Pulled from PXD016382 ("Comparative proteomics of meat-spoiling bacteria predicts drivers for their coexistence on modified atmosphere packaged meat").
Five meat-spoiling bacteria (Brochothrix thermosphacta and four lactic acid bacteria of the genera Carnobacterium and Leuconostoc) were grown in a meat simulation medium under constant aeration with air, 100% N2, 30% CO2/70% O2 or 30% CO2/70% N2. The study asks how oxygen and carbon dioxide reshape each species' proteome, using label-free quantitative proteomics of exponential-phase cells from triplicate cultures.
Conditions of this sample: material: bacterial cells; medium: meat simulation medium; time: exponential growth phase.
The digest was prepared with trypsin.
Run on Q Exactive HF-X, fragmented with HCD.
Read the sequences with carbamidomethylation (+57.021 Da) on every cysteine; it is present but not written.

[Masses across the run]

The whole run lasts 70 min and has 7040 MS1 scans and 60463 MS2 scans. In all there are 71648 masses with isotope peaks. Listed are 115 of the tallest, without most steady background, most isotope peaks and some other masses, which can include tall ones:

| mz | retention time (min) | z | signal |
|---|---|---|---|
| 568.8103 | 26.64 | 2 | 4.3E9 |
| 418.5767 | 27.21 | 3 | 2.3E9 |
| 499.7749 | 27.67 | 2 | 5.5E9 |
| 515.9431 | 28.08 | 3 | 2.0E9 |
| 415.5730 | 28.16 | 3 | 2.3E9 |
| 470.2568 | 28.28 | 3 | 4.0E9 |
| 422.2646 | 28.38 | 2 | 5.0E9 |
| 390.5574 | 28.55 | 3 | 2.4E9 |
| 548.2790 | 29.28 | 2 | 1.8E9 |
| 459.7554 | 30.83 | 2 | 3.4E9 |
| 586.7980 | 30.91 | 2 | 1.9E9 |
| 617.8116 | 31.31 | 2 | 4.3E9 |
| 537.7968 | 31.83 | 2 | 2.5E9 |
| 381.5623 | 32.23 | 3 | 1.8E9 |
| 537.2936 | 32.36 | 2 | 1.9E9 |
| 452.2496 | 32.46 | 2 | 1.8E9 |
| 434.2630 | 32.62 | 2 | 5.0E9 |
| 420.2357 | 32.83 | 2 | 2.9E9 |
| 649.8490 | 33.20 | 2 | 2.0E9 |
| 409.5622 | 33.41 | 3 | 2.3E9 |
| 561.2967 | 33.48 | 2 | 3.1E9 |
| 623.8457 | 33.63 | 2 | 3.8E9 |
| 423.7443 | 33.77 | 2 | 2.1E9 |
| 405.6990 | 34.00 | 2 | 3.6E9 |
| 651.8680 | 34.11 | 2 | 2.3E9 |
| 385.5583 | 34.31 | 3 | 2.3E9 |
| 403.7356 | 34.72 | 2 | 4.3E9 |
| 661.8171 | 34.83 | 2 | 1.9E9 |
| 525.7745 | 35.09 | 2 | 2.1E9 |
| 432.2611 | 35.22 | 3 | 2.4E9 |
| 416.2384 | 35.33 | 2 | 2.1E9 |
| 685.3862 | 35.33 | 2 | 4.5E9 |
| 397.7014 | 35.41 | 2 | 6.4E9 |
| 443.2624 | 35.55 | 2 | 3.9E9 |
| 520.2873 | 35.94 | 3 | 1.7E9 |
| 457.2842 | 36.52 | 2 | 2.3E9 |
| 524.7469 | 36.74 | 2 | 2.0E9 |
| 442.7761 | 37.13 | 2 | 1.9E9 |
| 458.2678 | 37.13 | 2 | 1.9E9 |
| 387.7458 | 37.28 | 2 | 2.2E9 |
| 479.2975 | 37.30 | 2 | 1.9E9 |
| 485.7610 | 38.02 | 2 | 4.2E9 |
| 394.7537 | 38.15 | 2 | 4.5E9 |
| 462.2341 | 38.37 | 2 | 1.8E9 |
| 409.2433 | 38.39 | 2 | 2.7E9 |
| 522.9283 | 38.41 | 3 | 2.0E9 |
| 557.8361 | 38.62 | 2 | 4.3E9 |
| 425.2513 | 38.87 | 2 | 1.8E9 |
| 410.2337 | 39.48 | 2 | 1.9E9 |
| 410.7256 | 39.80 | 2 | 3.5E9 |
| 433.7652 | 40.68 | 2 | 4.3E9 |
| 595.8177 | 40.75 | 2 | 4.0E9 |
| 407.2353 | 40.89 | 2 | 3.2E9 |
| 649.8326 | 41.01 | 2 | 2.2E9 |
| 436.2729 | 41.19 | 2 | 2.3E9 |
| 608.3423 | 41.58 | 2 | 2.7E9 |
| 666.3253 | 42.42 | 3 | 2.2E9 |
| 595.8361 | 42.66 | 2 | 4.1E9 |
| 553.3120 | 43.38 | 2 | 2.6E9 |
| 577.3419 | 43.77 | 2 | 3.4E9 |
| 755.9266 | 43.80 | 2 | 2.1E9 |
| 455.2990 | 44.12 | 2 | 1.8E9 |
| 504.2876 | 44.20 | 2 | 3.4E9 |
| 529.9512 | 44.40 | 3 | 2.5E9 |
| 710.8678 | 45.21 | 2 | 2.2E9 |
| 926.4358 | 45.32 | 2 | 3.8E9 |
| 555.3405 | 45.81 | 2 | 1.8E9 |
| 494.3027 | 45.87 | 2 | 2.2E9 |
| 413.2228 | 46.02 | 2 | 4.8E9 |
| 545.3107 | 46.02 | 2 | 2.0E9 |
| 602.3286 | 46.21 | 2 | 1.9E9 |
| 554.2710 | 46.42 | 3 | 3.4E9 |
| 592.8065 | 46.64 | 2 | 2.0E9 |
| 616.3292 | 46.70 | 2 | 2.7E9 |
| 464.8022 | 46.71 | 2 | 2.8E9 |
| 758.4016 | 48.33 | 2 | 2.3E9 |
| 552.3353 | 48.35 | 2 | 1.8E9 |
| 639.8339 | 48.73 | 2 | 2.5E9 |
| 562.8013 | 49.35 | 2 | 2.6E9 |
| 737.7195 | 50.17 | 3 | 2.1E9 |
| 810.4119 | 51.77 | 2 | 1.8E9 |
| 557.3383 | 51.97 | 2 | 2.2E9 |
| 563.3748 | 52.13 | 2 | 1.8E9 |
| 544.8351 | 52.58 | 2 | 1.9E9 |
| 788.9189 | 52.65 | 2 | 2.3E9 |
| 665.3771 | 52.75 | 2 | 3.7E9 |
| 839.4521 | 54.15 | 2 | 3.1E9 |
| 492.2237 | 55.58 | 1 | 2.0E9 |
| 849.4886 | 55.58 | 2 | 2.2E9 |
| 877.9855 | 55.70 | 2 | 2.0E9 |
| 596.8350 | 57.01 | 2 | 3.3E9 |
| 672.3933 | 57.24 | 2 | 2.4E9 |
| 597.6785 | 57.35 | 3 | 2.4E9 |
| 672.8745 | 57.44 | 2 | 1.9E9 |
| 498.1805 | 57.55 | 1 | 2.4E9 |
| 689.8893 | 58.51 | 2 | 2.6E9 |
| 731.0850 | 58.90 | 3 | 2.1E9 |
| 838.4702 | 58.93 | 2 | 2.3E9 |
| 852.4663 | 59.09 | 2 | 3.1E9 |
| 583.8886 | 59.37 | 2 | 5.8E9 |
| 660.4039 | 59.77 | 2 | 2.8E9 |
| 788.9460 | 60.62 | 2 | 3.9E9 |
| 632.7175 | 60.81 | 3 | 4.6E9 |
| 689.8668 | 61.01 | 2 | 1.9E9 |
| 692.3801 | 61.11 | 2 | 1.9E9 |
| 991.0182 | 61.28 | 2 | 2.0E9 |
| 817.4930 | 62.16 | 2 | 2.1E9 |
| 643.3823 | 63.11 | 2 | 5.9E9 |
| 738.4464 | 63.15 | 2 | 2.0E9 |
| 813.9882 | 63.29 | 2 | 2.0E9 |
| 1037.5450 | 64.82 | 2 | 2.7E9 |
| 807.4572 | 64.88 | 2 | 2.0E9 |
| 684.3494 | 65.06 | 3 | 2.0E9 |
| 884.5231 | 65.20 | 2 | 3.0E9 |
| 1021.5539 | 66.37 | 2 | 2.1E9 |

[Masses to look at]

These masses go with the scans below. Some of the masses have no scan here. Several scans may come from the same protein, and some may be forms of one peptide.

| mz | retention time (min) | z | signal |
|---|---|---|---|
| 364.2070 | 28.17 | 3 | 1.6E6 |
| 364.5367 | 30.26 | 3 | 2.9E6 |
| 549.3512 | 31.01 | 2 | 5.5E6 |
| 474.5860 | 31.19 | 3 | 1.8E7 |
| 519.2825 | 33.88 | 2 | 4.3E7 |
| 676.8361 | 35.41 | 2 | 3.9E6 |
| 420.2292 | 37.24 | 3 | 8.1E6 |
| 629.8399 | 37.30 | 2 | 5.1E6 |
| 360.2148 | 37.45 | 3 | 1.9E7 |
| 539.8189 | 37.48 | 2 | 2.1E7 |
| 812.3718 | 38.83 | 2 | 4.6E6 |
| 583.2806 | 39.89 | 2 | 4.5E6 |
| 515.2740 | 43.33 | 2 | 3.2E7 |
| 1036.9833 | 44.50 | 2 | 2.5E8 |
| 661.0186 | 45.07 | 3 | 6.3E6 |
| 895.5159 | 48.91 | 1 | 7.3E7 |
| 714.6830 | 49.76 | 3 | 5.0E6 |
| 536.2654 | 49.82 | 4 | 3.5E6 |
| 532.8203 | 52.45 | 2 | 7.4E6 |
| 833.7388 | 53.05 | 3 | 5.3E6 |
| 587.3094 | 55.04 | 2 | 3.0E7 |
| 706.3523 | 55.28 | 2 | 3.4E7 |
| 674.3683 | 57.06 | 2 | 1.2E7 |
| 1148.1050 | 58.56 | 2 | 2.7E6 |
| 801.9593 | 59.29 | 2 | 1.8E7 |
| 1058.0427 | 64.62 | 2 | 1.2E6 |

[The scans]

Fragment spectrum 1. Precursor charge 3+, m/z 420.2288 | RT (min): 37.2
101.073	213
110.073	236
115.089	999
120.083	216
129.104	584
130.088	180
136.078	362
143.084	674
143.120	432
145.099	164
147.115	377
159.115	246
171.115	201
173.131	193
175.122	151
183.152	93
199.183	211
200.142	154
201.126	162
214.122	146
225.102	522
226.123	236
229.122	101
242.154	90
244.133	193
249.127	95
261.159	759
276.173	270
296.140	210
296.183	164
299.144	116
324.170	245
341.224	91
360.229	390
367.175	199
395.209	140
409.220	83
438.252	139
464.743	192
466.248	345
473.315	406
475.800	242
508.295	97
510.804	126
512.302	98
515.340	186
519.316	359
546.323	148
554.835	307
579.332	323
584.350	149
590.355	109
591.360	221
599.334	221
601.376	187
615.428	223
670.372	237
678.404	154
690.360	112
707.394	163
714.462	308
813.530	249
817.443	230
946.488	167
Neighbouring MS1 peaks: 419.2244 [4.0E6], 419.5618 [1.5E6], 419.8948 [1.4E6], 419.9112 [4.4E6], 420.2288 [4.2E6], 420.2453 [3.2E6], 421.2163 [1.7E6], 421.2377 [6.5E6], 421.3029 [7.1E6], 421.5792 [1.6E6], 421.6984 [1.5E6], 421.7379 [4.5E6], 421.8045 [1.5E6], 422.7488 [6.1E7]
Best hit: AAAVEFASSHIR
Reliability: confident, 99%
Other contenders: -
Protein: NAD(P)-dependent oxidoreductase (CNY62_07880, A0A1D2LES7)
Fragment annotation: 110.073: Imm-H, 115.089: a2, 120.083: Imm-F, 143.084: b2, 175.122: y1, 214.122: b3, 242.154: internal AAV, 409.220: y7(2+), 464.743: y8-H2O(2+), 512.302: y4, 599.334: y5, 670.372: y6, 817.443: y7, 946.488: y8

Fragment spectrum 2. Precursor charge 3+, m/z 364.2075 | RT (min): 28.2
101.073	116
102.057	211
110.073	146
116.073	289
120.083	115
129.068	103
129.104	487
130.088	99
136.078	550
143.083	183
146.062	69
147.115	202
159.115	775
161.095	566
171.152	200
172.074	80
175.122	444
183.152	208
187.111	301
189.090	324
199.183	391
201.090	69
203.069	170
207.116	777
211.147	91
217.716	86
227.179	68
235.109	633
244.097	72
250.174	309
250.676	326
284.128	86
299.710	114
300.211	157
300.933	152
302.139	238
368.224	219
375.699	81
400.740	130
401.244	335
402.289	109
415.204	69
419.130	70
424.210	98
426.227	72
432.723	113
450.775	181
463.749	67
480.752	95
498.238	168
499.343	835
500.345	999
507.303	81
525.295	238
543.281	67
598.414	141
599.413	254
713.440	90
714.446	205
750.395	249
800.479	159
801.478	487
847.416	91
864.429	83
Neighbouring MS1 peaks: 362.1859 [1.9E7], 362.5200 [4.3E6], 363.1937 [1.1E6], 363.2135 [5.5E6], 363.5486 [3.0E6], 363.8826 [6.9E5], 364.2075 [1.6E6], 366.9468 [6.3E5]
Best hit: LLNGGEMTKK
Reliability: fairly confident, 90%
Other contenders: -
Protein: Diaminopimelate epimerase (dapF, A0A1D2LWM3)
Fragment annotation: 102.057: Imm-E, 129.104: y1-H2O, 130.088: y1-NH3, 147.115: y1, 199.183: a2, 227.179: b2, 375.699: y7(2+), 424.210: y8-NH3(2+), 432.723: y8(2+), 463.749: b9-H2O(2+), 480.752: y9-NH3(2+), 507.303: y4, 750.395: y7, 847.416: y8-NH3, 864.429: y8

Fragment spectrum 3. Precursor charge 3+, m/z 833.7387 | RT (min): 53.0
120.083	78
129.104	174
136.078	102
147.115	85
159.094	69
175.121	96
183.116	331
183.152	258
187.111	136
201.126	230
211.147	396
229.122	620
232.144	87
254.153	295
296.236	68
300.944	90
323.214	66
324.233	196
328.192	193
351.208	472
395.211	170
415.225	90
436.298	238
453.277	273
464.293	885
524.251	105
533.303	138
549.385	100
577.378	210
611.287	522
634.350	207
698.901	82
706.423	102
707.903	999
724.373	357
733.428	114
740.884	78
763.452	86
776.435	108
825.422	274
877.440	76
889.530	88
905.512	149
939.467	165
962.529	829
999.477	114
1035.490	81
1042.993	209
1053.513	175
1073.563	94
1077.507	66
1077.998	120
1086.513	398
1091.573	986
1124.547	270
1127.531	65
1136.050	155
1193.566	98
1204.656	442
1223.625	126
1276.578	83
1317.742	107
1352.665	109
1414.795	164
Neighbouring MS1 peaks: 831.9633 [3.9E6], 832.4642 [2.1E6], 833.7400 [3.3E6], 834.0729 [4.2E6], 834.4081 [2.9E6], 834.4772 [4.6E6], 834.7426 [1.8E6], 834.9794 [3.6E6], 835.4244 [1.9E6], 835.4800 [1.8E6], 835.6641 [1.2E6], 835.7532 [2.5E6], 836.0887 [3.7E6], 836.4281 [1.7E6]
Best hit: LDVSSDESWKEVANNTLSEYGR
Reliability: confident, 99%
Other contenders: -
Protein: NAD(P)-dependent oxidoreductase (CNY62_07880, A0A1D2LES7)
Fragment annotation: 136.078: Imm-Y, 159.094: Imm-W, 175.121: y1, 201.126: a2, 229.122: b2, 232.144: y2, 328.192: b3, 395.211: y3, 415.225: b4, 524.251: y4, 611.287: y5, 724.373: y6, 740.884: y13(2+), 825.422: y7, 877.440: y15(2+), 939.467: y8, 999.477: y17(2+), 1042.993: y18(2+), 1053.513: y9, 1077.507: y19-H2O(2+), 1077.998: y19-NH3(2+), 1086.513: y19(2+), 1124.547: y10, 1127.531: y20-NH3(2+), 1136.050: y20(2+), 1193.566: y21(2+), 1223.625: y11, 1276.578: b11, 1352.665: y12

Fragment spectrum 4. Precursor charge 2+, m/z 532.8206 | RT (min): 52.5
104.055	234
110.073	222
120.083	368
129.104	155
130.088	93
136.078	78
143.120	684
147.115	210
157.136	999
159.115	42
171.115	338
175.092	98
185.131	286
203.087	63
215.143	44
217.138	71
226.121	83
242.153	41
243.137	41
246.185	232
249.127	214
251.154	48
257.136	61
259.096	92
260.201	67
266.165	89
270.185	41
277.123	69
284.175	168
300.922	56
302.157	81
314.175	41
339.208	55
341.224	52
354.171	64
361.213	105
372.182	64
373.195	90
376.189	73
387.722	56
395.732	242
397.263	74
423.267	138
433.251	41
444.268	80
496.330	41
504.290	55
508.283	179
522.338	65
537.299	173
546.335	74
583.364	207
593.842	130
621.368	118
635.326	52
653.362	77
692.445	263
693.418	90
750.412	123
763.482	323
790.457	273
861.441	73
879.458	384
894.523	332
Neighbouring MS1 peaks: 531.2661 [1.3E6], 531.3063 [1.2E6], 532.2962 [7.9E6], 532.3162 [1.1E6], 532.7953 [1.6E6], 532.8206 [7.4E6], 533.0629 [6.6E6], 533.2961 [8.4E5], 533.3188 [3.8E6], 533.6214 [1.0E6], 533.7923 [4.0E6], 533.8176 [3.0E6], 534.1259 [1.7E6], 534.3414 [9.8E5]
Best hit: AVMAGLVYIK
Reliability: confident, 99%
Other contenders: -
Protein: Putative 2'-O-ribose RNA methyltransferase (yqxC, A0A1D2JWQ7)
Fragment annotation: 104.055: Imm-M, 129.104: y1-H2O, 130.088: y1-NH3, 136.078: Imm-Y, 143.120: a2, 147.115: y1, 171.115: b2, 242.153: internal AGL, 260.201: y2, 270.185: internal GLV, 302.157: b3, 341.224: internal AGLV, 373.195: b4, 423.267: y3, 433.251: internal GLVY, 522.338: y4, 692.445: y6, 763.482: y7, 894.523: y8
Likely also present: AIEEIFDVK/2 at m/z 532.29, with 185.131: b2, 246.185: y2, 314.175: b3, 361.213: y3, 508.283: y4, 621.368: y5, 750.412: y6, 879.458: y7

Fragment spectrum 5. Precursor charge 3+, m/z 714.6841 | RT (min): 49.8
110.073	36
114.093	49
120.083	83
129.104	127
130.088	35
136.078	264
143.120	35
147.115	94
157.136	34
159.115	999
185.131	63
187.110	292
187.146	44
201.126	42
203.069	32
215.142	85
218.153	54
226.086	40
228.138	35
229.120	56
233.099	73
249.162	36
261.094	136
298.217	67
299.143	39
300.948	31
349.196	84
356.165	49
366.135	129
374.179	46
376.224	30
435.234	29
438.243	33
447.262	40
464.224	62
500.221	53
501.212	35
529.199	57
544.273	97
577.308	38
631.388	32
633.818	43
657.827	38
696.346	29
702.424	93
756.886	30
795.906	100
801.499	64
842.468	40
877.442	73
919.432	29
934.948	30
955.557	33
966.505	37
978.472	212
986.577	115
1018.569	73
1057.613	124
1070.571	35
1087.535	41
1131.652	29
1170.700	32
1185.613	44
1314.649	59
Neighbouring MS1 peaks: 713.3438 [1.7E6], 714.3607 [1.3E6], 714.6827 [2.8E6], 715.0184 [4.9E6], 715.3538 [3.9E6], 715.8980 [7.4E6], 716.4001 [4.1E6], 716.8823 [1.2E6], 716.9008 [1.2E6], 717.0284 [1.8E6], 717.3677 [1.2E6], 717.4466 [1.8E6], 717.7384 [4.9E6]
Best hit: SVSDYYLEDDIKHIDMAK
Reliability: confident, 99%
Other contenders: -
Protein: GNAT family N-acetyltransferase (CNY62_05155, A0A1D2LNK5)
Fragment annotation: 110.073: Imm-H, 129.104: y1-H2O, 130.088: y1-NH3, 136.078: Imm-Y, 147.115: y1, 159.115: a2, 187.110: b2, 201.126: y2-NH3, 203.069: internal SD, 218.153: y2, 229.120: internal DI, 349.196: y3, 366.135: internal SDY, 464.224: y4, 529.199: internal SDYY, 577.308: y5, 657.827: y11(2+), 795.906: y13(2+), 842.468: y7, 877.442: y14(2+), 934.948: y15(2+), 955.557: y8, 978.472: y16(2+), 1070.571: y9, 1185.613: y10, 1314.649: y11

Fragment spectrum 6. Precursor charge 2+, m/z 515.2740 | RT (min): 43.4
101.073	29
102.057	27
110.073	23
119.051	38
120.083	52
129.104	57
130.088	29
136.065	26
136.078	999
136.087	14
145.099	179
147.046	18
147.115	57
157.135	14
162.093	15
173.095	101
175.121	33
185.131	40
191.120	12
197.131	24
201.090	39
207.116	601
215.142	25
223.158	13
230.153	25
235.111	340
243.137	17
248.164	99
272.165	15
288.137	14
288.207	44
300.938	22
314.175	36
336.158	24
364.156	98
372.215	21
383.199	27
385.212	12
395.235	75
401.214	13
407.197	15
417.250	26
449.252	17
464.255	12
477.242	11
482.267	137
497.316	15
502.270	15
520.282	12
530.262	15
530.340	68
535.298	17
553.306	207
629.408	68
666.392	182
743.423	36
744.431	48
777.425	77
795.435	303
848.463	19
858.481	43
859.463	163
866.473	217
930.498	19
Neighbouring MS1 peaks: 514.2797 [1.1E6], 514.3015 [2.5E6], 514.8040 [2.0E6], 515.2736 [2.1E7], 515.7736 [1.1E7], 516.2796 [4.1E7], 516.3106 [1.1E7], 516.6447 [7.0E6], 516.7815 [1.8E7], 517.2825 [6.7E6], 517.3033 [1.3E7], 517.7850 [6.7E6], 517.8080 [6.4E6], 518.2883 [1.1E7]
Best hit: YAELASFTK
Reliability: confident, 99%
Other contenders: -
Protein: Putative 2'-O-ribose RNA methyltransferase (yqxC, A0A1D2JWQ7)
Fragment annotation: 102.057: Imm-E, 120.083: Imm-F, 129.104: y1-H2O, 130.088: y1-NH3, 136.078: Imm-Y, 147.115: y1, 157.135: internal LA-CO, 185.131: internal LA, 201.090: internal AE, 207.116: a2, 215.142: internal EL-CO, 230.153: y2-H2O, 235.111: b2, 243.137: internal EL, 248.164: y2, 272.165: internal LAS, 314.175: internal AEL, 336.158: a3, 364.156: b3, 385.212: internal AELA, 395.235: y3, 407.197: internal ASFT, 464.255: y4-H2O, 477.242: b4, 482.267: y4, 535.298: y5-H2O, 553.306: y5, 666.392: y6, 777.425: y7-H2O, 795.435: y7, 848.463: y8-H2O, 866.473: y8
Likely also present: TANDVLEIR/2 at m/z 515.79, with 173.095: b2, 175.121: y1, 288.207: y2, 417.250: y3, 530.340: y4, 629.408: y5, 744.431: y6, 858.481: y7

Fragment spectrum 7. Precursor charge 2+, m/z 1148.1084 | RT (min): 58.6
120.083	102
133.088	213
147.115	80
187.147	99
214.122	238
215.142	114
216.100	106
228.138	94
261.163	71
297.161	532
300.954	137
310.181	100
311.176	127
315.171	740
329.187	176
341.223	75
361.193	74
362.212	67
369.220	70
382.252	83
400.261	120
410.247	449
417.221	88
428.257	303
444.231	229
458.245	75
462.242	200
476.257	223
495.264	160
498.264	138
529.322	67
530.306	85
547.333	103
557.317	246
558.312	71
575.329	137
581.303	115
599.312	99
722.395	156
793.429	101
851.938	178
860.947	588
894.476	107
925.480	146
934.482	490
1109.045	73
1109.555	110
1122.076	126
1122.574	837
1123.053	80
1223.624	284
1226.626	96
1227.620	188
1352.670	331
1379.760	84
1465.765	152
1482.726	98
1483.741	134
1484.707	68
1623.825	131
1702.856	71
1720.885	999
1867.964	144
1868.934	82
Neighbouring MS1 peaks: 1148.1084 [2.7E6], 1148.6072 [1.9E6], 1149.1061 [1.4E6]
Best hit: VNTIFPGTIETPMTANLGQYK
Reliability: confident, 99%
Other contenders: -
Protein: NAD(P)-dependent oxidoreductase (CNY62_07880, A0A1D2LES7)
Fragment annotation: 120.083: Imm-F, 147.115: y1, 187.147: internal TI-CO, 214.122: b2, 215.142: internal TI, 216.100: internal NT, 228.138: internal NL, 261.163: internal IF, 297.161: b3-H2O, 310.181: y2, 311.176: internal NTI-H2O, 315.171: b3, 329.187: internal NTI, 362.212: internal TIF, 369.220: internal PGTI, 400.261: a4, 410.247: b4-H2O, 428.257: b4, 462.242: internal LGQY, 476.257: internal NTIF, 495.264: y4, 498.264: internal PGTIE, 547.333: a5, 557.317: b5-H2O, 575.329: b5, 599.312: internal PGTIET, 722.395: y6, 793.429: y7, 851.938: y16-H2O(2+), 860.947: y16(2+), 894.476: y8, 925.480: y17-H2O(2+), 934.482: y17(2+), 1122.574: y10, 1223.624: y11, 1352.670: y12, 1465.765: y13, 1623.825: y15, 1702.856: y16-H2O, 1720.885: y16, 1867.964: y17

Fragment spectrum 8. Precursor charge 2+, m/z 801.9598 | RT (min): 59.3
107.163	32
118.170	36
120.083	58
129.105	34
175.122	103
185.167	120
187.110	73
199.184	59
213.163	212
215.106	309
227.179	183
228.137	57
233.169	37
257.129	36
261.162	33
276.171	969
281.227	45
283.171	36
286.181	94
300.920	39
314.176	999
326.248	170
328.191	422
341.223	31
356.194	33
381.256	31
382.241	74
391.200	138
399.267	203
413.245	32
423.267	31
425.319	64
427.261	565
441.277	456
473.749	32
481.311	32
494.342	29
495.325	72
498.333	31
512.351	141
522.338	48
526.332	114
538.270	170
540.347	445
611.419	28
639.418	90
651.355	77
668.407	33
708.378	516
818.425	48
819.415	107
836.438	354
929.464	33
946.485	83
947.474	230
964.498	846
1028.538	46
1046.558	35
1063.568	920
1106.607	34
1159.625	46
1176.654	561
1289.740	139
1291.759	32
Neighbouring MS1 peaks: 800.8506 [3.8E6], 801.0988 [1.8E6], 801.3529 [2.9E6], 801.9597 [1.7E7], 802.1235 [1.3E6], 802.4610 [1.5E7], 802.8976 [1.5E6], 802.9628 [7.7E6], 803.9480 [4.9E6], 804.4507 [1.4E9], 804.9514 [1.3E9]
Best hit: VDVLLVQQGLFDTR
Reliability: confident, 99%
Other contenders: -
Protein: Putative 2'-O-ribose RNA methyltransferase (yqxC, A0A1D2JWQ7)
Fragment annotation: 120.083: Imm-F, 175.122: y1, 185.167: internal VL-CO, 187.110: a2, 199.184: internal LL-CO, 213.163: internal VL, 215.106: b2, 227.179: internal LL, 228.137: internal VQ, 233.169: internal LF-CO, 257.129: internal QQ, 261.162: internal LF, 276.171: y2, 286.181: a3, 314.176: b3, 326.248: internal VLL, 328.191: internal DVL, 341.223: internal LVQ, 391.200: y3, 399.267: a4, 425.319: internal VLLV, 427.261: b4, 441.277: internal DVLL, 473.749: y8-H2O(2+), 512.351: a5, 522.338: b5-H2O, 538.270: y4, 540.347: b5, 611.419: a6, 639.418: b6, 651.355: y5, 708.378: y6, 818.425: y7-H2O, 819.415: y7-NH3, 836.438: y7, 946.485: y8-H2O, 947.474: y8-NH3, 964.498: y8, 1063.568: y9, 1159.625: y10-NH3, 1176.654: y10, 1289.740: y11

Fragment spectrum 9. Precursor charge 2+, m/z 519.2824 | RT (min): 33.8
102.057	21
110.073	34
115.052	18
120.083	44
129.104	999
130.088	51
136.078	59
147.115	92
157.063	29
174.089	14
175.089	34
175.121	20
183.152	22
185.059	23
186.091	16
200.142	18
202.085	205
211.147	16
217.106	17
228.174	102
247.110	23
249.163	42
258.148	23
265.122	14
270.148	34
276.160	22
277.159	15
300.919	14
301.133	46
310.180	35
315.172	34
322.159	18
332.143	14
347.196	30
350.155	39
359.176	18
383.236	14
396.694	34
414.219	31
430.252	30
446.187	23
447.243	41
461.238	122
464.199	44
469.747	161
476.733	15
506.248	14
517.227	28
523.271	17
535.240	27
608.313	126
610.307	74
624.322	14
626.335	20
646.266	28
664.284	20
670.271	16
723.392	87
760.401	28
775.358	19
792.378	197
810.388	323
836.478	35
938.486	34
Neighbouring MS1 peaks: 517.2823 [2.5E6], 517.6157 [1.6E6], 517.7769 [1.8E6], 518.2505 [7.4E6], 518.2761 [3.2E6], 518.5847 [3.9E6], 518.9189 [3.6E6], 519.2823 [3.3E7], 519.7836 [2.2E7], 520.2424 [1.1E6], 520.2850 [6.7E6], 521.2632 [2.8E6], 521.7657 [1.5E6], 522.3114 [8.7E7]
Best hit: SNILYHYK
Reliability: confident, 99%
Other contenders: -
Protein: Putative transcriptional regulator, TetR family (BTBSAS_160026, A0A1D2JTL8)
Fragment annotation: 110.073: Imm-H, 129.104: y1-H2O, 130.088: y1-NH3, 136.078: Imm-Y, 147.115: y1, 174.089: a2, 185.059: b2-NH3, 202.085: b2, 310.180: y2, 315.172: b3, 414.219: internal LYH, 447.243: y3, 464.199: internal YHY, 610.307: y4, 723.392: y5, 836.478: y6

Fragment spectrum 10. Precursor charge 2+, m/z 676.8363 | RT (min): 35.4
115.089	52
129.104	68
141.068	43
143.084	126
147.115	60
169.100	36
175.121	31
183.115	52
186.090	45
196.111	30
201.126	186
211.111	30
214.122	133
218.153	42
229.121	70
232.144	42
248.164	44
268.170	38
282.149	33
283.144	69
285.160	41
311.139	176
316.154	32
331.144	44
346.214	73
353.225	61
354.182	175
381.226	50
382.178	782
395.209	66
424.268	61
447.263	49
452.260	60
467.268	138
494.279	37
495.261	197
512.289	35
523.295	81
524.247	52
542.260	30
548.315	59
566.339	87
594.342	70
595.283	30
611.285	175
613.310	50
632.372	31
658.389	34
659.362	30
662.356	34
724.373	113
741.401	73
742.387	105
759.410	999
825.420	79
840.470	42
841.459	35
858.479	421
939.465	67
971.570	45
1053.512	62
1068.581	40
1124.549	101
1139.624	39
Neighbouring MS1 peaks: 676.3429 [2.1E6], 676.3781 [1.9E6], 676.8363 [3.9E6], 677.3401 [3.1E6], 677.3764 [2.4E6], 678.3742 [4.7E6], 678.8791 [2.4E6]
Relative to scan 3, this peptide measures about 1146.54 Da lighter. The peaks in common include that scan's y2, y3, y5, y6, y7, y8, y9 and y10.
Best hit: EVANNTLSEYGR
Reliability: confident, 99%
Other contenders: -
Protein: NAD(P)-dependent oxidoreductase (CNY62_07880, A0A1D2LES7)
Fragment annotation: 175.121: y1, 201.126: a2, 211.111: b2-H2O, 229.121: b2, 232.144: y2, 282.149: b3-H2O, 395.209: y3, 611.285: y5, 724.373: y6, 742.387: b7, 825.420: y7, 939.465: y8, 1053.512: y9, 1124.549: y10

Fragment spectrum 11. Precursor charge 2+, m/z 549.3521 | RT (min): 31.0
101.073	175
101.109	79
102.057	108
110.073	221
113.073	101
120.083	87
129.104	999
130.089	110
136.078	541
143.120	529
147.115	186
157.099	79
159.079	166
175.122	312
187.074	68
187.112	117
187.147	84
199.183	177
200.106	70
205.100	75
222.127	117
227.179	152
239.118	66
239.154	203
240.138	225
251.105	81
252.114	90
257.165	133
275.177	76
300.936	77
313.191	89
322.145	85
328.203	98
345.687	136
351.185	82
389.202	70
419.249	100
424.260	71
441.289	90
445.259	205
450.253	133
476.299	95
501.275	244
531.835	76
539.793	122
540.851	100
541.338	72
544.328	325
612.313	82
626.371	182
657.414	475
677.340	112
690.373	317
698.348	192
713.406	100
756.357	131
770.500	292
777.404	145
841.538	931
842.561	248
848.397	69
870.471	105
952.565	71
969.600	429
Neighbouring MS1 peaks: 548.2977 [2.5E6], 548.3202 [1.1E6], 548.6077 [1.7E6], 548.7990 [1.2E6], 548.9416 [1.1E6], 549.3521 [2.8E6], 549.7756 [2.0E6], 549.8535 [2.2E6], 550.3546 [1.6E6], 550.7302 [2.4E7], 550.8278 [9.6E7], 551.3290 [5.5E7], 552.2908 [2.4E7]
Best hit: KQAILVAAQR
Reliability: confident, 99%
Other contenders: -
Protein: Putative transcriptional regulator, TetR family (BTBSAS_160026, A0A1D2JTL8)
Fragment annotation: 101.073: Imm-Q, 101.109: a1, 175.122: y1, 239.154: b2-H2O, 240.138: b2-NH3, 257.165: b2, 313.191: internal QAI, 328.203: b3, 424.260: b4-NH3, 441.289: b4, 445.259: y4, 544.328: y5, 657.414: y6, 770.500: y7, 841.538: y8, 952.565: y9-NH3, 969.600: y9

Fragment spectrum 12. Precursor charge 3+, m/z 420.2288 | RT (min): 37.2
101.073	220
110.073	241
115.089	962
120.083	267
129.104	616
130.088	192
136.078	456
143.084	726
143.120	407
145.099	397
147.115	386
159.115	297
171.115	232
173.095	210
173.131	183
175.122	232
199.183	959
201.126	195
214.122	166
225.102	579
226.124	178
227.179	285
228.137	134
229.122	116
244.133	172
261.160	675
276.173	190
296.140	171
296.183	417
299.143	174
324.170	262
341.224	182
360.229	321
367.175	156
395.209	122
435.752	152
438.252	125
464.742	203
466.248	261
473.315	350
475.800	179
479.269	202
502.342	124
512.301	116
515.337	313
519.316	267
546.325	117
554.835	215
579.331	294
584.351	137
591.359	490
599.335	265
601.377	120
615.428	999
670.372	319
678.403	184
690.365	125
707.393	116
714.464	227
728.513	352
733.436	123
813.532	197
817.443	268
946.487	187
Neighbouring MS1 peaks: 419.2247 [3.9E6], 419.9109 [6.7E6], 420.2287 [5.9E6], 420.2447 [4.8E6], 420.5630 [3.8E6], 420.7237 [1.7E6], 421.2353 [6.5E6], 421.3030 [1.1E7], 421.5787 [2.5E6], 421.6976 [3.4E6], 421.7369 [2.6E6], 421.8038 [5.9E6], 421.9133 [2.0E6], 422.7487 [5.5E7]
Same precursor as scan 1 and at about the same time. The peaks in common include scan 1's b2, b3, y1, y4, y5, y6, y7 and y8.
Best hit: AAAVEFASSHIR
Reliability: confident, 99%
Other contenders: -
Protein: NAD(P)-dependent oxidoreductase (CNY62_07880, A0A1D2LES7)
Fragment annotation: 110.073: Imm-H, 115.089: a2, 120.083: Imm-F, 143.084: b2, 175.122: y1, 214.122: b3, 464.742: y8-H2O(2+), 512.301: y4, 599.335: y5, 670.372: y6, 817.443: y7, 946.487: y8

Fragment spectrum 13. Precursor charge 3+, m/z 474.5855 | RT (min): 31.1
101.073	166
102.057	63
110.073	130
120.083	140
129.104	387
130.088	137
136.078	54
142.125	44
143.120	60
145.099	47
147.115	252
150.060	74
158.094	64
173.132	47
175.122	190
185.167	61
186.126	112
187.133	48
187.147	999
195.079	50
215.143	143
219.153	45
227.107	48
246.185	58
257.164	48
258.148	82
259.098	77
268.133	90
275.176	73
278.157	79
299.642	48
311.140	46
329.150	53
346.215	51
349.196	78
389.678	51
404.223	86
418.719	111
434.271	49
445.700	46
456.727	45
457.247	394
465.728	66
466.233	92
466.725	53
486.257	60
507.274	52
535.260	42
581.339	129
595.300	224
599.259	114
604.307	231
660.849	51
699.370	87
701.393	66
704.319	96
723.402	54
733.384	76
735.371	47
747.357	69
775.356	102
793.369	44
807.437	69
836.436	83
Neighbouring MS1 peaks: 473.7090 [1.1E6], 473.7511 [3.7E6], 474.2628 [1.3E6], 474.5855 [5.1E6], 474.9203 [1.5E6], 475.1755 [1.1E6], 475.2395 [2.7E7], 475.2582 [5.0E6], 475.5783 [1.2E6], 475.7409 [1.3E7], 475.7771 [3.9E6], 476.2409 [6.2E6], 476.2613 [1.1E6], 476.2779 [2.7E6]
Best hit: TIEEIHNVHAMK
Reliability: confident, 99%
Other contenders: -
Protein: NAD(P)-dependent oxidoreductase (CNY62_07880, A0A1D2LES7)
Fragment annotation: 102.057: Imm-E, 110.073: Imm-H, 129.104: y1-H2O, 130.088: y1-NH3, 147.115: y1, 187.147: a2, 215.143: b2, 278.157: y2, 349.196: y3, 418.719: y7(2+), 486.257: y4, 595.300: y10-H2O(2+), 604.307: y10(2+), 660.849: y11(2+), 699.370: y6, 836.436: y7

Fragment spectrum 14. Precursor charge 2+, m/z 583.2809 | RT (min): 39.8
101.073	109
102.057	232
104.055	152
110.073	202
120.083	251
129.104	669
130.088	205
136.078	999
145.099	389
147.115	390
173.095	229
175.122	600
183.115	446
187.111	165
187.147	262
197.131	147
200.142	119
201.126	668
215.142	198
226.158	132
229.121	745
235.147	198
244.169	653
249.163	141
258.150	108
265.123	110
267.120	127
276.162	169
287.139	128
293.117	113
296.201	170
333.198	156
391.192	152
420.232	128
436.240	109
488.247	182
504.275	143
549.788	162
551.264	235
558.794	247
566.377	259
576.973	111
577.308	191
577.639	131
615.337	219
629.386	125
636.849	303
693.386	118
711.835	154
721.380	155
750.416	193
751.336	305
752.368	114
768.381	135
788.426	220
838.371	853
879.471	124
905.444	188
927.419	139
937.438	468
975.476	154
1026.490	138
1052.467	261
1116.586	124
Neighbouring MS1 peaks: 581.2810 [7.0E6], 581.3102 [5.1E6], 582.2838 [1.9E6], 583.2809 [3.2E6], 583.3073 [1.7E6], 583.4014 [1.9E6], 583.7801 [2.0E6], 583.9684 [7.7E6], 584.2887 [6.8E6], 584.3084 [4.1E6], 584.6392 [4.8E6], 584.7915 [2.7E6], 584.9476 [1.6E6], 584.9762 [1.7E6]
Best hit: LDVSSDESWK
Reliability: confident, 99%
Other contenders: -
Protein: NAD(P)-dependent oxidoreductase (CNY62_07880, A0A1D2LES7)
Fragment annotation: 102.057: Imm-E, 129.104: y1-H2O, 130.088: y1-NH3, 147.115: y1, 201.126: a2, 229.121: b2, 333.198: y2, 420.232: y3, 751.336: y6, 838.371: y7, 937.438: y8, 1052.467: y9

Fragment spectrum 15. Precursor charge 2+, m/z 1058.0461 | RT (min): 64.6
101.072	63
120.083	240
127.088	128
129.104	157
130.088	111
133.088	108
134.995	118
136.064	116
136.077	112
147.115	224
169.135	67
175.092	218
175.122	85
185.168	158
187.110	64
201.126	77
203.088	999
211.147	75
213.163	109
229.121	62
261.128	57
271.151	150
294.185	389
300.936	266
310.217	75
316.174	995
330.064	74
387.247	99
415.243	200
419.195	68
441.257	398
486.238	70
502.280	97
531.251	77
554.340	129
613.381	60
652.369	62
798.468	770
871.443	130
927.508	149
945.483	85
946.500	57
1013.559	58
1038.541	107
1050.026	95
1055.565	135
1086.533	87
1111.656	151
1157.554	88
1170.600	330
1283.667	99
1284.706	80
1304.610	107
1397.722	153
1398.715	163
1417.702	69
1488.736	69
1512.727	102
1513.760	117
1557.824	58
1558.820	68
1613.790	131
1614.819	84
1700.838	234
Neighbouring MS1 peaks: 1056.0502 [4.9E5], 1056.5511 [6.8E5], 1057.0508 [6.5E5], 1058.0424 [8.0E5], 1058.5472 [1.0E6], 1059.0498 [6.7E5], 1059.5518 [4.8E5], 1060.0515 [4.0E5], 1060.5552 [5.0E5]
Best hit: AMIVSTDNLDQEPFLFFK
Reliability: confident, 99%
Other contenders: -
Protein: IDEAL domain-containing protein (CNY62_09900, A0A291BZS6)
Fragment annotation: 101.072: Imm-Q, 120.083: Imm-F, 129.104: y1-H2O, 130.088: y1-NH3, 147.115: y1, 175.092: a2, 185.168: internal IV-CO, 187.110: internal VS, 201.126: internal LD-CO, 203.088: b2, 213.163: internal IV, 229.121: internal LD, 294.185: y2, 316.174: b3, 387.247: a4, 415.243: b4, 441.257: y3, 502.280: b5, 554.340: y4, 798.468: y6, 927.508: y7, 945.483: b9, 1038.541: y8-NH3, 1055.565: y8, 1170.600: y9, 1397.722: y11, 1398.715: y11 13C, 1613.790: y13, 1700.838: y14

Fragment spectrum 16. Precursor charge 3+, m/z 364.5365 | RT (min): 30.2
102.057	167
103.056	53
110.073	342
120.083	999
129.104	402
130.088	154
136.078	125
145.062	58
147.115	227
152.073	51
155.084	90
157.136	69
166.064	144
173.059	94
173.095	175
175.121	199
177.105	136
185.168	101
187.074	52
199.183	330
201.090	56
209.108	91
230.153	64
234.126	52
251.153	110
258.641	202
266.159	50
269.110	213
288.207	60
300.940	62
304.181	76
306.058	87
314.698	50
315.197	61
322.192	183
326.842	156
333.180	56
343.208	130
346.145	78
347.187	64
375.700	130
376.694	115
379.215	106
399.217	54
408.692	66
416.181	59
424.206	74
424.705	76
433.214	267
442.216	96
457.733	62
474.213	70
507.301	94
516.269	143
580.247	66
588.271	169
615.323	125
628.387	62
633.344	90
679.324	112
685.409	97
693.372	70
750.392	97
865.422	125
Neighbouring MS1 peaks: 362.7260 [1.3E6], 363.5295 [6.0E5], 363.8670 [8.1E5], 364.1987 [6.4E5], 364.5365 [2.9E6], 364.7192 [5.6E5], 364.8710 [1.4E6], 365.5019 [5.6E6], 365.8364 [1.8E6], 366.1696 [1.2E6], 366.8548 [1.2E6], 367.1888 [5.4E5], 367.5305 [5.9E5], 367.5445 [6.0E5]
Against scan 2, this peptide measures about 0.99 Da heavier. Shared peaks include that scan's y1, y4, y7 and y7(2+). Moved by the same mass, divided by the ion's charge: that scan's y8 to 865.422, y8(2+) to 433.214.
Best hit: LLN(+0.98)GGEMTKK
Reliability: confident, 99%
Other contenders: -
Protein: Diaminopimelate epimerase (dapF, A0A1D2LWM3)
Fragment annotation: 102.057: Imm-E, 129.104: y1-H2O, 130.088: y1-NH3, 147.115: y1, 199.183: a2, 326.842: y9(3+), 347.187: y6(2+), 375.700: y7(2+), 424.206: y8-H2O(2+), 424.705: y8-NH3(2+), 433.214: y8(2+), 507.301: y4, 693.372: y6, 750.392: y7, 865.422: y8

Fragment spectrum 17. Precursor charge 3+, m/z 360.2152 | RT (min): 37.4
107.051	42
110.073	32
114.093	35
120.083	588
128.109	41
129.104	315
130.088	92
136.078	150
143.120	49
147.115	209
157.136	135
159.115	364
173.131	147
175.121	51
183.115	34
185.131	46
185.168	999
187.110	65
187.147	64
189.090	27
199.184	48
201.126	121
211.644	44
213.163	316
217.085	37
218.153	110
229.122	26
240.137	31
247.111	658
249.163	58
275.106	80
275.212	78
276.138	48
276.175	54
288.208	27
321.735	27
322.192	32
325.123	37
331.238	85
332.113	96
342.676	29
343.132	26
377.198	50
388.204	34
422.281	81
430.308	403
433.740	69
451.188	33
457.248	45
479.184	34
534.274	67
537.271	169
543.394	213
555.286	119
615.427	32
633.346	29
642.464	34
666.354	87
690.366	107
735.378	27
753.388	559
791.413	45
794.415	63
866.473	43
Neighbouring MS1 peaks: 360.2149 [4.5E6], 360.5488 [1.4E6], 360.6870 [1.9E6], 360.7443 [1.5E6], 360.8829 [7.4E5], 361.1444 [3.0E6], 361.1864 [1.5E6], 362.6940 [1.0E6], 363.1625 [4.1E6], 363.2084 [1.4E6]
Best hit: IVISEDFKK
Reliability: confident, 99%
Other contenders: -
Protein: Diaminopimelate epimerase (dapF, A0A1D2LWM3)
Fragment annotation: 120.083: Imm-F, 129.104: y1-H2O, 130.088: y1-NH3, 147.115: y1, 173.131: internal IS-CO, 183.115: internal IS-H2O, 185.168: a2, 189.090: internal SE-CO, 201.126: internal IS, 211.644: y3(2+), 213.163: b2, 217.085: internal SE, 275.212: y2, 276.175: internal FK, 332.113: internal SED, 377.198: y6(2+), 422.281: y3, 433.740: y7(2+), 479.184: internal SEDF, 666.354: y5, 735.378: y6-H2O, 753.388: y6, 866.473: y7

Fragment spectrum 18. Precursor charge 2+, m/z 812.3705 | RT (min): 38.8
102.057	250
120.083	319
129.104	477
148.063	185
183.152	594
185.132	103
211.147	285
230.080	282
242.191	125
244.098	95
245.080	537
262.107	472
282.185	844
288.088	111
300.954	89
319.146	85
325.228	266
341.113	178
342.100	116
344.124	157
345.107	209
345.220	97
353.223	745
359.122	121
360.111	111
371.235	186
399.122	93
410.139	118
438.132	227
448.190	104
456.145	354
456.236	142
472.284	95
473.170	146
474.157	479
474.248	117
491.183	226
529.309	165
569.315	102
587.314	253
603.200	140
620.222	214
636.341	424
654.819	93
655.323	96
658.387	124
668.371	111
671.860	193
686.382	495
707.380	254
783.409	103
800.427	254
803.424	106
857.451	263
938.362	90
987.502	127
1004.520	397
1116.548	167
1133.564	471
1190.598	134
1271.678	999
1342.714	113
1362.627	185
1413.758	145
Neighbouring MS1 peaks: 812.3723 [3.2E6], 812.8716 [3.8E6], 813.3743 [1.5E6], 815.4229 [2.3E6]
Best hit: KIETDVNGFEGGDNE
Reliability: confident, 99%
Other contenders: -
Protein: Putative transcriptional regulator, TetR family (BTBSAS_160026, A0A1D2JTL8)
Fragment annotation: 102.057: Imm-E, 120.083: Imm-F, 148.063: y1, 230.080: internal GGD, 242.191: b2, 244.098: y2-H2O, 245.080: y2-NH3, 262.107: y2, 319.146: internal NGF, 344.124: internal GGDN, 353.223: b3-H2O, 359.122: y3-H2O, 360.111: y3-NH3, 371.235: b3, 448.190: internal NGFE, 472.284: b4, 473.170: y5-H2O, 474.157: y5-NH3, 491.183: y5, 587.314: b5, 603.200: y6-NH3, 620.222: y6, 658.387: a6, 668.371: b6-H2O, 686.382: b6, 800.427: b7, 857.451: b8, 938.362: y9, 987.502: b9-NH3, 1004.520: b9, 1116.548: b10-NH3, 1133.564: b10, 1362.627: b13

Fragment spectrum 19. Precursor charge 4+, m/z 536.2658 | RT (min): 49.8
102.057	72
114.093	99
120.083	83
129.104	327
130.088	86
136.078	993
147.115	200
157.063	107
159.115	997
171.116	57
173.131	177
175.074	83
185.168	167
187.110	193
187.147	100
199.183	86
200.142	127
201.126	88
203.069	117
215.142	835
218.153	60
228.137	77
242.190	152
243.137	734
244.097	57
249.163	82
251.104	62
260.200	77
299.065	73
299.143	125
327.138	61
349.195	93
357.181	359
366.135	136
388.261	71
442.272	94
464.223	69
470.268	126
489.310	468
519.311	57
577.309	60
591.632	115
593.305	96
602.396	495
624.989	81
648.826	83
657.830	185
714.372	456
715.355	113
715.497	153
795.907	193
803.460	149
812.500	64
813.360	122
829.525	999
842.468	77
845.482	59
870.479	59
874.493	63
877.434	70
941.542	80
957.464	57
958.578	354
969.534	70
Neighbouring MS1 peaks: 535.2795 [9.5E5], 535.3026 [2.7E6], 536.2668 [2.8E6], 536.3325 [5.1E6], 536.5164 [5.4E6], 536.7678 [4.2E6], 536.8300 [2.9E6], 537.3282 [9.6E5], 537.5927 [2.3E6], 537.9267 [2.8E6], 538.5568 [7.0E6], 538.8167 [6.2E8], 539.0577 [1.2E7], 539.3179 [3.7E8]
Same neutral mass as scan 5, at another charge and at about the same time. Shared peaks include scan 5's y2, y3, y4, y5, y7, y11(2+), y13(2+) and y14(2+).
Best hit: SVSDYYLEDDIKHIDMAK
Reliability: confident, 99%
Other contenders: -
Protein: GNAT family N-acetyltransferase (CNY62_05155, A0A1D2LNK5)
Fragment annotation: 102.057: Imm-E, 129.104: y1-H2O, 130.088: y1-NH3, 136.078: Imm-Y, 147.115: y1, 159.115: a2, 187.110: b2, 200.142: y2-H2O, 201.126: y2-NH3, 218.153: y2, 349.195: y3, 366.135: internal SDY, 464.223: y4, 577.309: y5, 593.305: y10(2+), 648.826: y11-H2O(2+), 657.830: y11(2+), 714.372: y6, 795.907: y13(2+), 842.468: y7, 877.434: y14(2+)

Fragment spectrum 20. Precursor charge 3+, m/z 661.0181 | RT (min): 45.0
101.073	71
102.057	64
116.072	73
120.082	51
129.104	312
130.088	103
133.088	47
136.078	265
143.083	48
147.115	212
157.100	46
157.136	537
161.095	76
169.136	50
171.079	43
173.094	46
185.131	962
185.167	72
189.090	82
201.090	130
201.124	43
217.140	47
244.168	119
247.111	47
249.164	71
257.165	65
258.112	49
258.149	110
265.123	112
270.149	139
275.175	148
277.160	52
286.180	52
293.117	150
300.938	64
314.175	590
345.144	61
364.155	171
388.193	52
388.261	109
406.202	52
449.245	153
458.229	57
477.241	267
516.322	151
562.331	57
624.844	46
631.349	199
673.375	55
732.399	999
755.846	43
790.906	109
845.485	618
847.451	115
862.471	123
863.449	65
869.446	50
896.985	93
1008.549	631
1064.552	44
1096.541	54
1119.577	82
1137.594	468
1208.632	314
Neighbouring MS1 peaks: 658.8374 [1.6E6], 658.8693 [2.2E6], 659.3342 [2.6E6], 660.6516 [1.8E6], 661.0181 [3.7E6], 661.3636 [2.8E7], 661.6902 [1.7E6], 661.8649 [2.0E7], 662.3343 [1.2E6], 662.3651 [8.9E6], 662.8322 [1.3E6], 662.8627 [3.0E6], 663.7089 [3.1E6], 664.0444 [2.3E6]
Best hit: STVIEQVKTDEEIAYQK
Reliability: fairly confident, 90%
Other contenders: -
Protein: Diaminopimelate epimerase (dapF, A0A1D2LWM3)
Fragment annotation: 101.073: Imm-Q, 102.057: Imm-E, 129.104: y1-H2O, 130.088: y1-NH3, 136.078: Imm-Y, 147.115: y1, 161.095: a2, 171.079: b2-H2O, 189.090: b2, 257.165: y2-H2O, 258.149: y2-NH3, 270.149: b3-H2O, 275.175: y2, 790.906: y13(2+), 847.451: y14(2+), 896.985: y15(2+), 1096.541: y9
Likely also present: IAEYITDQLQK/2 at m/z 661.36, with 185.131: b2, 314.175: b3, 388.261: y3, 477.241: b4, 516.322: y4, 631.349: y5, 732.399: y6, 845.485: y7, 1008.549: y8, 1137.594: y9, 1208.632: y10

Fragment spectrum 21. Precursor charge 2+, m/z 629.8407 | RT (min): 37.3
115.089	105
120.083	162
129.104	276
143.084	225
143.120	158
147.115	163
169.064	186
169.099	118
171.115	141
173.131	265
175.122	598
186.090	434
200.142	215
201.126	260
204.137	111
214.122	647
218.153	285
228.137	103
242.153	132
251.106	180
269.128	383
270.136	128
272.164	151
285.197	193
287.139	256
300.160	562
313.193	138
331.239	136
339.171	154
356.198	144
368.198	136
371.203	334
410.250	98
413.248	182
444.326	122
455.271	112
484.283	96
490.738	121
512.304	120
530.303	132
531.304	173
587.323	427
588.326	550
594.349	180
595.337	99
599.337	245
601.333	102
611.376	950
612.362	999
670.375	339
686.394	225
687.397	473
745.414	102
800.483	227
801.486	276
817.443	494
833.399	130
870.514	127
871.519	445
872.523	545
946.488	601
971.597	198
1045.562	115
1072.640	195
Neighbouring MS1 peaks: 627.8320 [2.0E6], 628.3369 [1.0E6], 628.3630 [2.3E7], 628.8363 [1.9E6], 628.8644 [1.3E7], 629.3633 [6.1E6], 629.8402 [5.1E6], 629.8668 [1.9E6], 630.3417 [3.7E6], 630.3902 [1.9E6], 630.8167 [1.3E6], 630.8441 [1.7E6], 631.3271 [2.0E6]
The same neutral mass as scan 1, in a different charge state and at about the same time. Shared peaks include that scan's b2, b3, y1, y4, y5, y6, y7 and y8.
Best hit: AAAVEFASSHIR
Reliability: confident, 99%
Other contenders: -
Protein: NAD(P)-dependent oxidoreductase (CNY62_07880, A0A1D2LES7)
Fragment annotation: 115.089: a2, 120.083: Imm-F, 143.084: b2, 175.122: y1, 214.122: b3, 242.153: internal AAV, 285.197: a4, 300.160: internal AVE, 313.193: b4, 512.304: y4, 599.337: y5, 670.375: y6, 817.443: y7, 946.488: y8, 1045.562: y9
Likely also present: GQTVAIVGPTGAGK/2 at m/z 628.36, with 147.115: y1, 186.090: b2, 204.137: y2, 287.139: b3, 530.303: y6, 587.323: y7, 686.394: y8, 870.514: y10

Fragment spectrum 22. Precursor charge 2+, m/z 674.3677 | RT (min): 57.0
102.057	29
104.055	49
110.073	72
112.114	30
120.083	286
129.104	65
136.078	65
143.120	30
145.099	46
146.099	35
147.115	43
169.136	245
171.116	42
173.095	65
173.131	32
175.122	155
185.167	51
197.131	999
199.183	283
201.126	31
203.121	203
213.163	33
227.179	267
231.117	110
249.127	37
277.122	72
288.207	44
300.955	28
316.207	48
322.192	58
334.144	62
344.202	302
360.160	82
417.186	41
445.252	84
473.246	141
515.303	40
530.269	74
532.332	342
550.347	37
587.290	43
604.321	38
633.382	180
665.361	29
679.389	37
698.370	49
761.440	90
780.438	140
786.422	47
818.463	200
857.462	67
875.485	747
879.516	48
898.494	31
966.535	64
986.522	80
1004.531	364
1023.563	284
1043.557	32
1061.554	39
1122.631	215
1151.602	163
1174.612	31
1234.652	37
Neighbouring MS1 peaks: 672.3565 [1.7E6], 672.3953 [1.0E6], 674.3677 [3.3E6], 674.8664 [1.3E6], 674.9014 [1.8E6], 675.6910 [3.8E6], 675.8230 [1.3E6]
Best hit: no reliable match

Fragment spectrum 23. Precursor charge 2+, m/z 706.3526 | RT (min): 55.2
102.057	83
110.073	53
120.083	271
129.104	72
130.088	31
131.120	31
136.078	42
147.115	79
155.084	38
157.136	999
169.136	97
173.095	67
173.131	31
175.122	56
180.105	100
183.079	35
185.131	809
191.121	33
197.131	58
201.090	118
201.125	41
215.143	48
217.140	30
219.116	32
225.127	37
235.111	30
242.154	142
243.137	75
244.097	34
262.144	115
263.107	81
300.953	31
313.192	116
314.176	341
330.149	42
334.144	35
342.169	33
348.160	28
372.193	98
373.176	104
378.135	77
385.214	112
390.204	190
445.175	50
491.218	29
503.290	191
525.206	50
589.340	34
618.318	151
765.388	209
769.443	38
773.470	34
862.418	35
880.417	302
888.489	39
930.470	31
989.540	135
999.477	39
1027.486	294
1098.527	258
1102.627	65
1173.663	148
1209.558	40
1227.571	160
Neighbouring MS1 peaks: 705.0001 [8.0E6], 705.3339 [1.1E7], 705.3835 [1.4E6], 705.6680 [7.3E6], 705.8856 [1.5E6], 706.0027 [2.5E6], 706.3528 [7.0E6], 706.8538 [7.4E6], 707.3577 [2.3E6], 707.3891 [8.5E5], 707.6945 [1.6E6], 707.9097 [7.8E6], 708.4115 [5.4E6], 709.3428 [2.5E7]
Best hit: ALEAFDFDIQDK
Reliability: confident, 99%
Other contenders: -
Protein: Putative 2'-O-ribose RNA methyltransferase (yqxC, A0A1D2JWQ7)
Fragment annotation: 102.057: Imm-E, 120.083: Imm-F, 129.104: y1-H2O, 130.088: y1-NH3, 147.115: y1, 157.136: a2, 173.095: internal EA-CO, 183.079: internal EA-H2O, 185.131: b2, 191.121: internal AF-CO, 201.090: internal EA, 215.143: internal LE-CO, 219.116: internal AF, 225.127: internal LE-H2O, 235.111: internal FD-CO, 242.154: internal IQ, 243.137: internal LE, 244.097: internal QD, 262.144: y2, 263.107: internal FD, 314.176: b3, 330.149: internal EAF-H2O, 334.144: internal AFD, 348.160: internal EAF, 372.193: y3-H2O, 373.176: y3-NH3, 378.135: internal DFD, 385.214: b4, 390.204: y3, 491.218: internal DFDI, 503.290: y4, 525.206: internal FDFD, 618.318: y5, 765.388: y6, 880.417: y7, 1027.486: y8, 1098.527: y9, 1209.558: y10-H2O, 1227.571: y10

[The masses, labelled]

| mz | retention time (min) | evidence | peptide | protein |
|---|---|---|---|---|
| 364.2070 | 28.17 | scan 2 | LLNGGEMTKK | dapF |
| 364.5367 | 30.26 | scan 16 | LLN(+0.98)GGEMTKK | dapF |
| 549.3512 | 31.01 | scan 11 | KQAILVAAQR | Putative transcriptional regulator, TetR family (A0A1D2JTL8) |
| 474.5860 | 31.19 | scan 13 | TIEEIHNVHAMK | NAD(P)-dependent oxidoreductase (A0A1D2LES7) |
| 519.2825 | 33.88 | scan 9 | SNILYHYK | Putative transcriptional regulator, TetR family (A0A1D2JTL8) |
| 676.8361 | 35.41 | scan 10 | EVANNTLSEYGR | NAD(P)-dependent oxidoreductase (A0A1D2LES7) |
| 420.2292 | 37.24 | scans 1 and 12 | AAAVEFASSHIR | NAD(P)-dependent oxidoreductase (A0A1D2LES7) |
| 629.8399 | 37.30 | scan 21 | AAAVEFASSHIR | NAD(P)-dependent oxidoreductase (A0A1D2LES7) |
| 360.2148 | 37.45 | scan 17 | IVISEDFKK | dapF |
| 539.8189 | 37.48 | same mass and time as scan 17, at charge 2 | IVISEDFKK | dapF |
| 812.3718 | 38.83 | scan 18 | KIETDVNGFEGGDNE | Putative transcriptional regulator, TetR family (A0A1D2JTL8) |
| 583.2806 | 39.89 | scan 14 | LDVSSDESWK | NAD(P)-dependent oxidoreductase (A0A1D2LES7) |
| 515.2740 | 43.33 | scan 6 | YAELASFTK | yqxC |
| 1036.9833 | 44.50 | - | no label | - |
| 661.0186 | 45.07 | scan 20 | STVIEQVKTDEEIAYQK | dapF |
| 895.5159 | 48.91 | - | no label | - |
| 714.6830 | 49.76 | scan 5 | SVSDYYLEDDIKHIDMAK | GNAT family N-acetyltransferase (A0A1D2LNK5) |
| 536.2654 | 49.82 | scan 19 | SVSDYYLEDDIKHIDMAK | GNAT family N-acetyltransferase (A0A1D2LNK5) |
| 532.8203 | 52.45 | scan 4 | AVMAGLVYIK | yqxC |
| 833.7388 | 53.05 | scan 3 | LDVSSDESWKEVANNTLSEYGR | NAD(P)-dependent oxidoreductase (A0A1D2LES7) |
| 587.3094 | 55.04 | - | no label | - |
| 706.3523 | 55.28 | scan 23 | ALEAFDFDIQDK | yqxC |
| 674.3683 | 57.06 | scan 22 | no label | - |
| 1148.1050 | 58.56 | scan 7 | VNTIFPGTIETPMTANLGQYK | NAD(P)-dependent oxidoreductase (A0A1D2LES7) |
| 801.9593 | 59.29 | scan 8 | VDVLLVQQGLFDTR | yqxC |
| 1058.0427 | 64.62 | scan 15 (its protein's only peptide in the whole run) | AMIVSTDNLDQEPFLFFK | IDEAL domain-containing protein (A0A291BZS6) (rests on one peptide) |

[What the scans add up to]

- Scans 1, 3, 7, 10, 12, 13, 14 and 21: 6 peptides of NAD(P)-dependent oxidoreductase (CNY62_07880, A0A1D2LES7). These scans cover residues 45-78 and 162-194 of its 244 residues.
- Scans 2, 16, 17 and 20: 3 peptides of Diaminopimelate epimerase (dapF, A0A1D2LWM3). These scans cover residues 240-249 and 286-311 of its 326 residues.
- Scans 4, 6, 8 and 23: 4 peptides of Putative 2'-O-ribose RNA methyltransferase (yqxC, A0A1D2JWQ7). These scans cover residues 7-20, 26-35, 72-83 and 137-145 of its 274 residues.
- Scans 9, 11 and 18: 3 peptides of Putative transcriptional regulator, TetR family (BTBSAS_160026, A0A1D2JTL8). These scans cover residues 7-16, 40-47 and 187-201 of its 201 residues.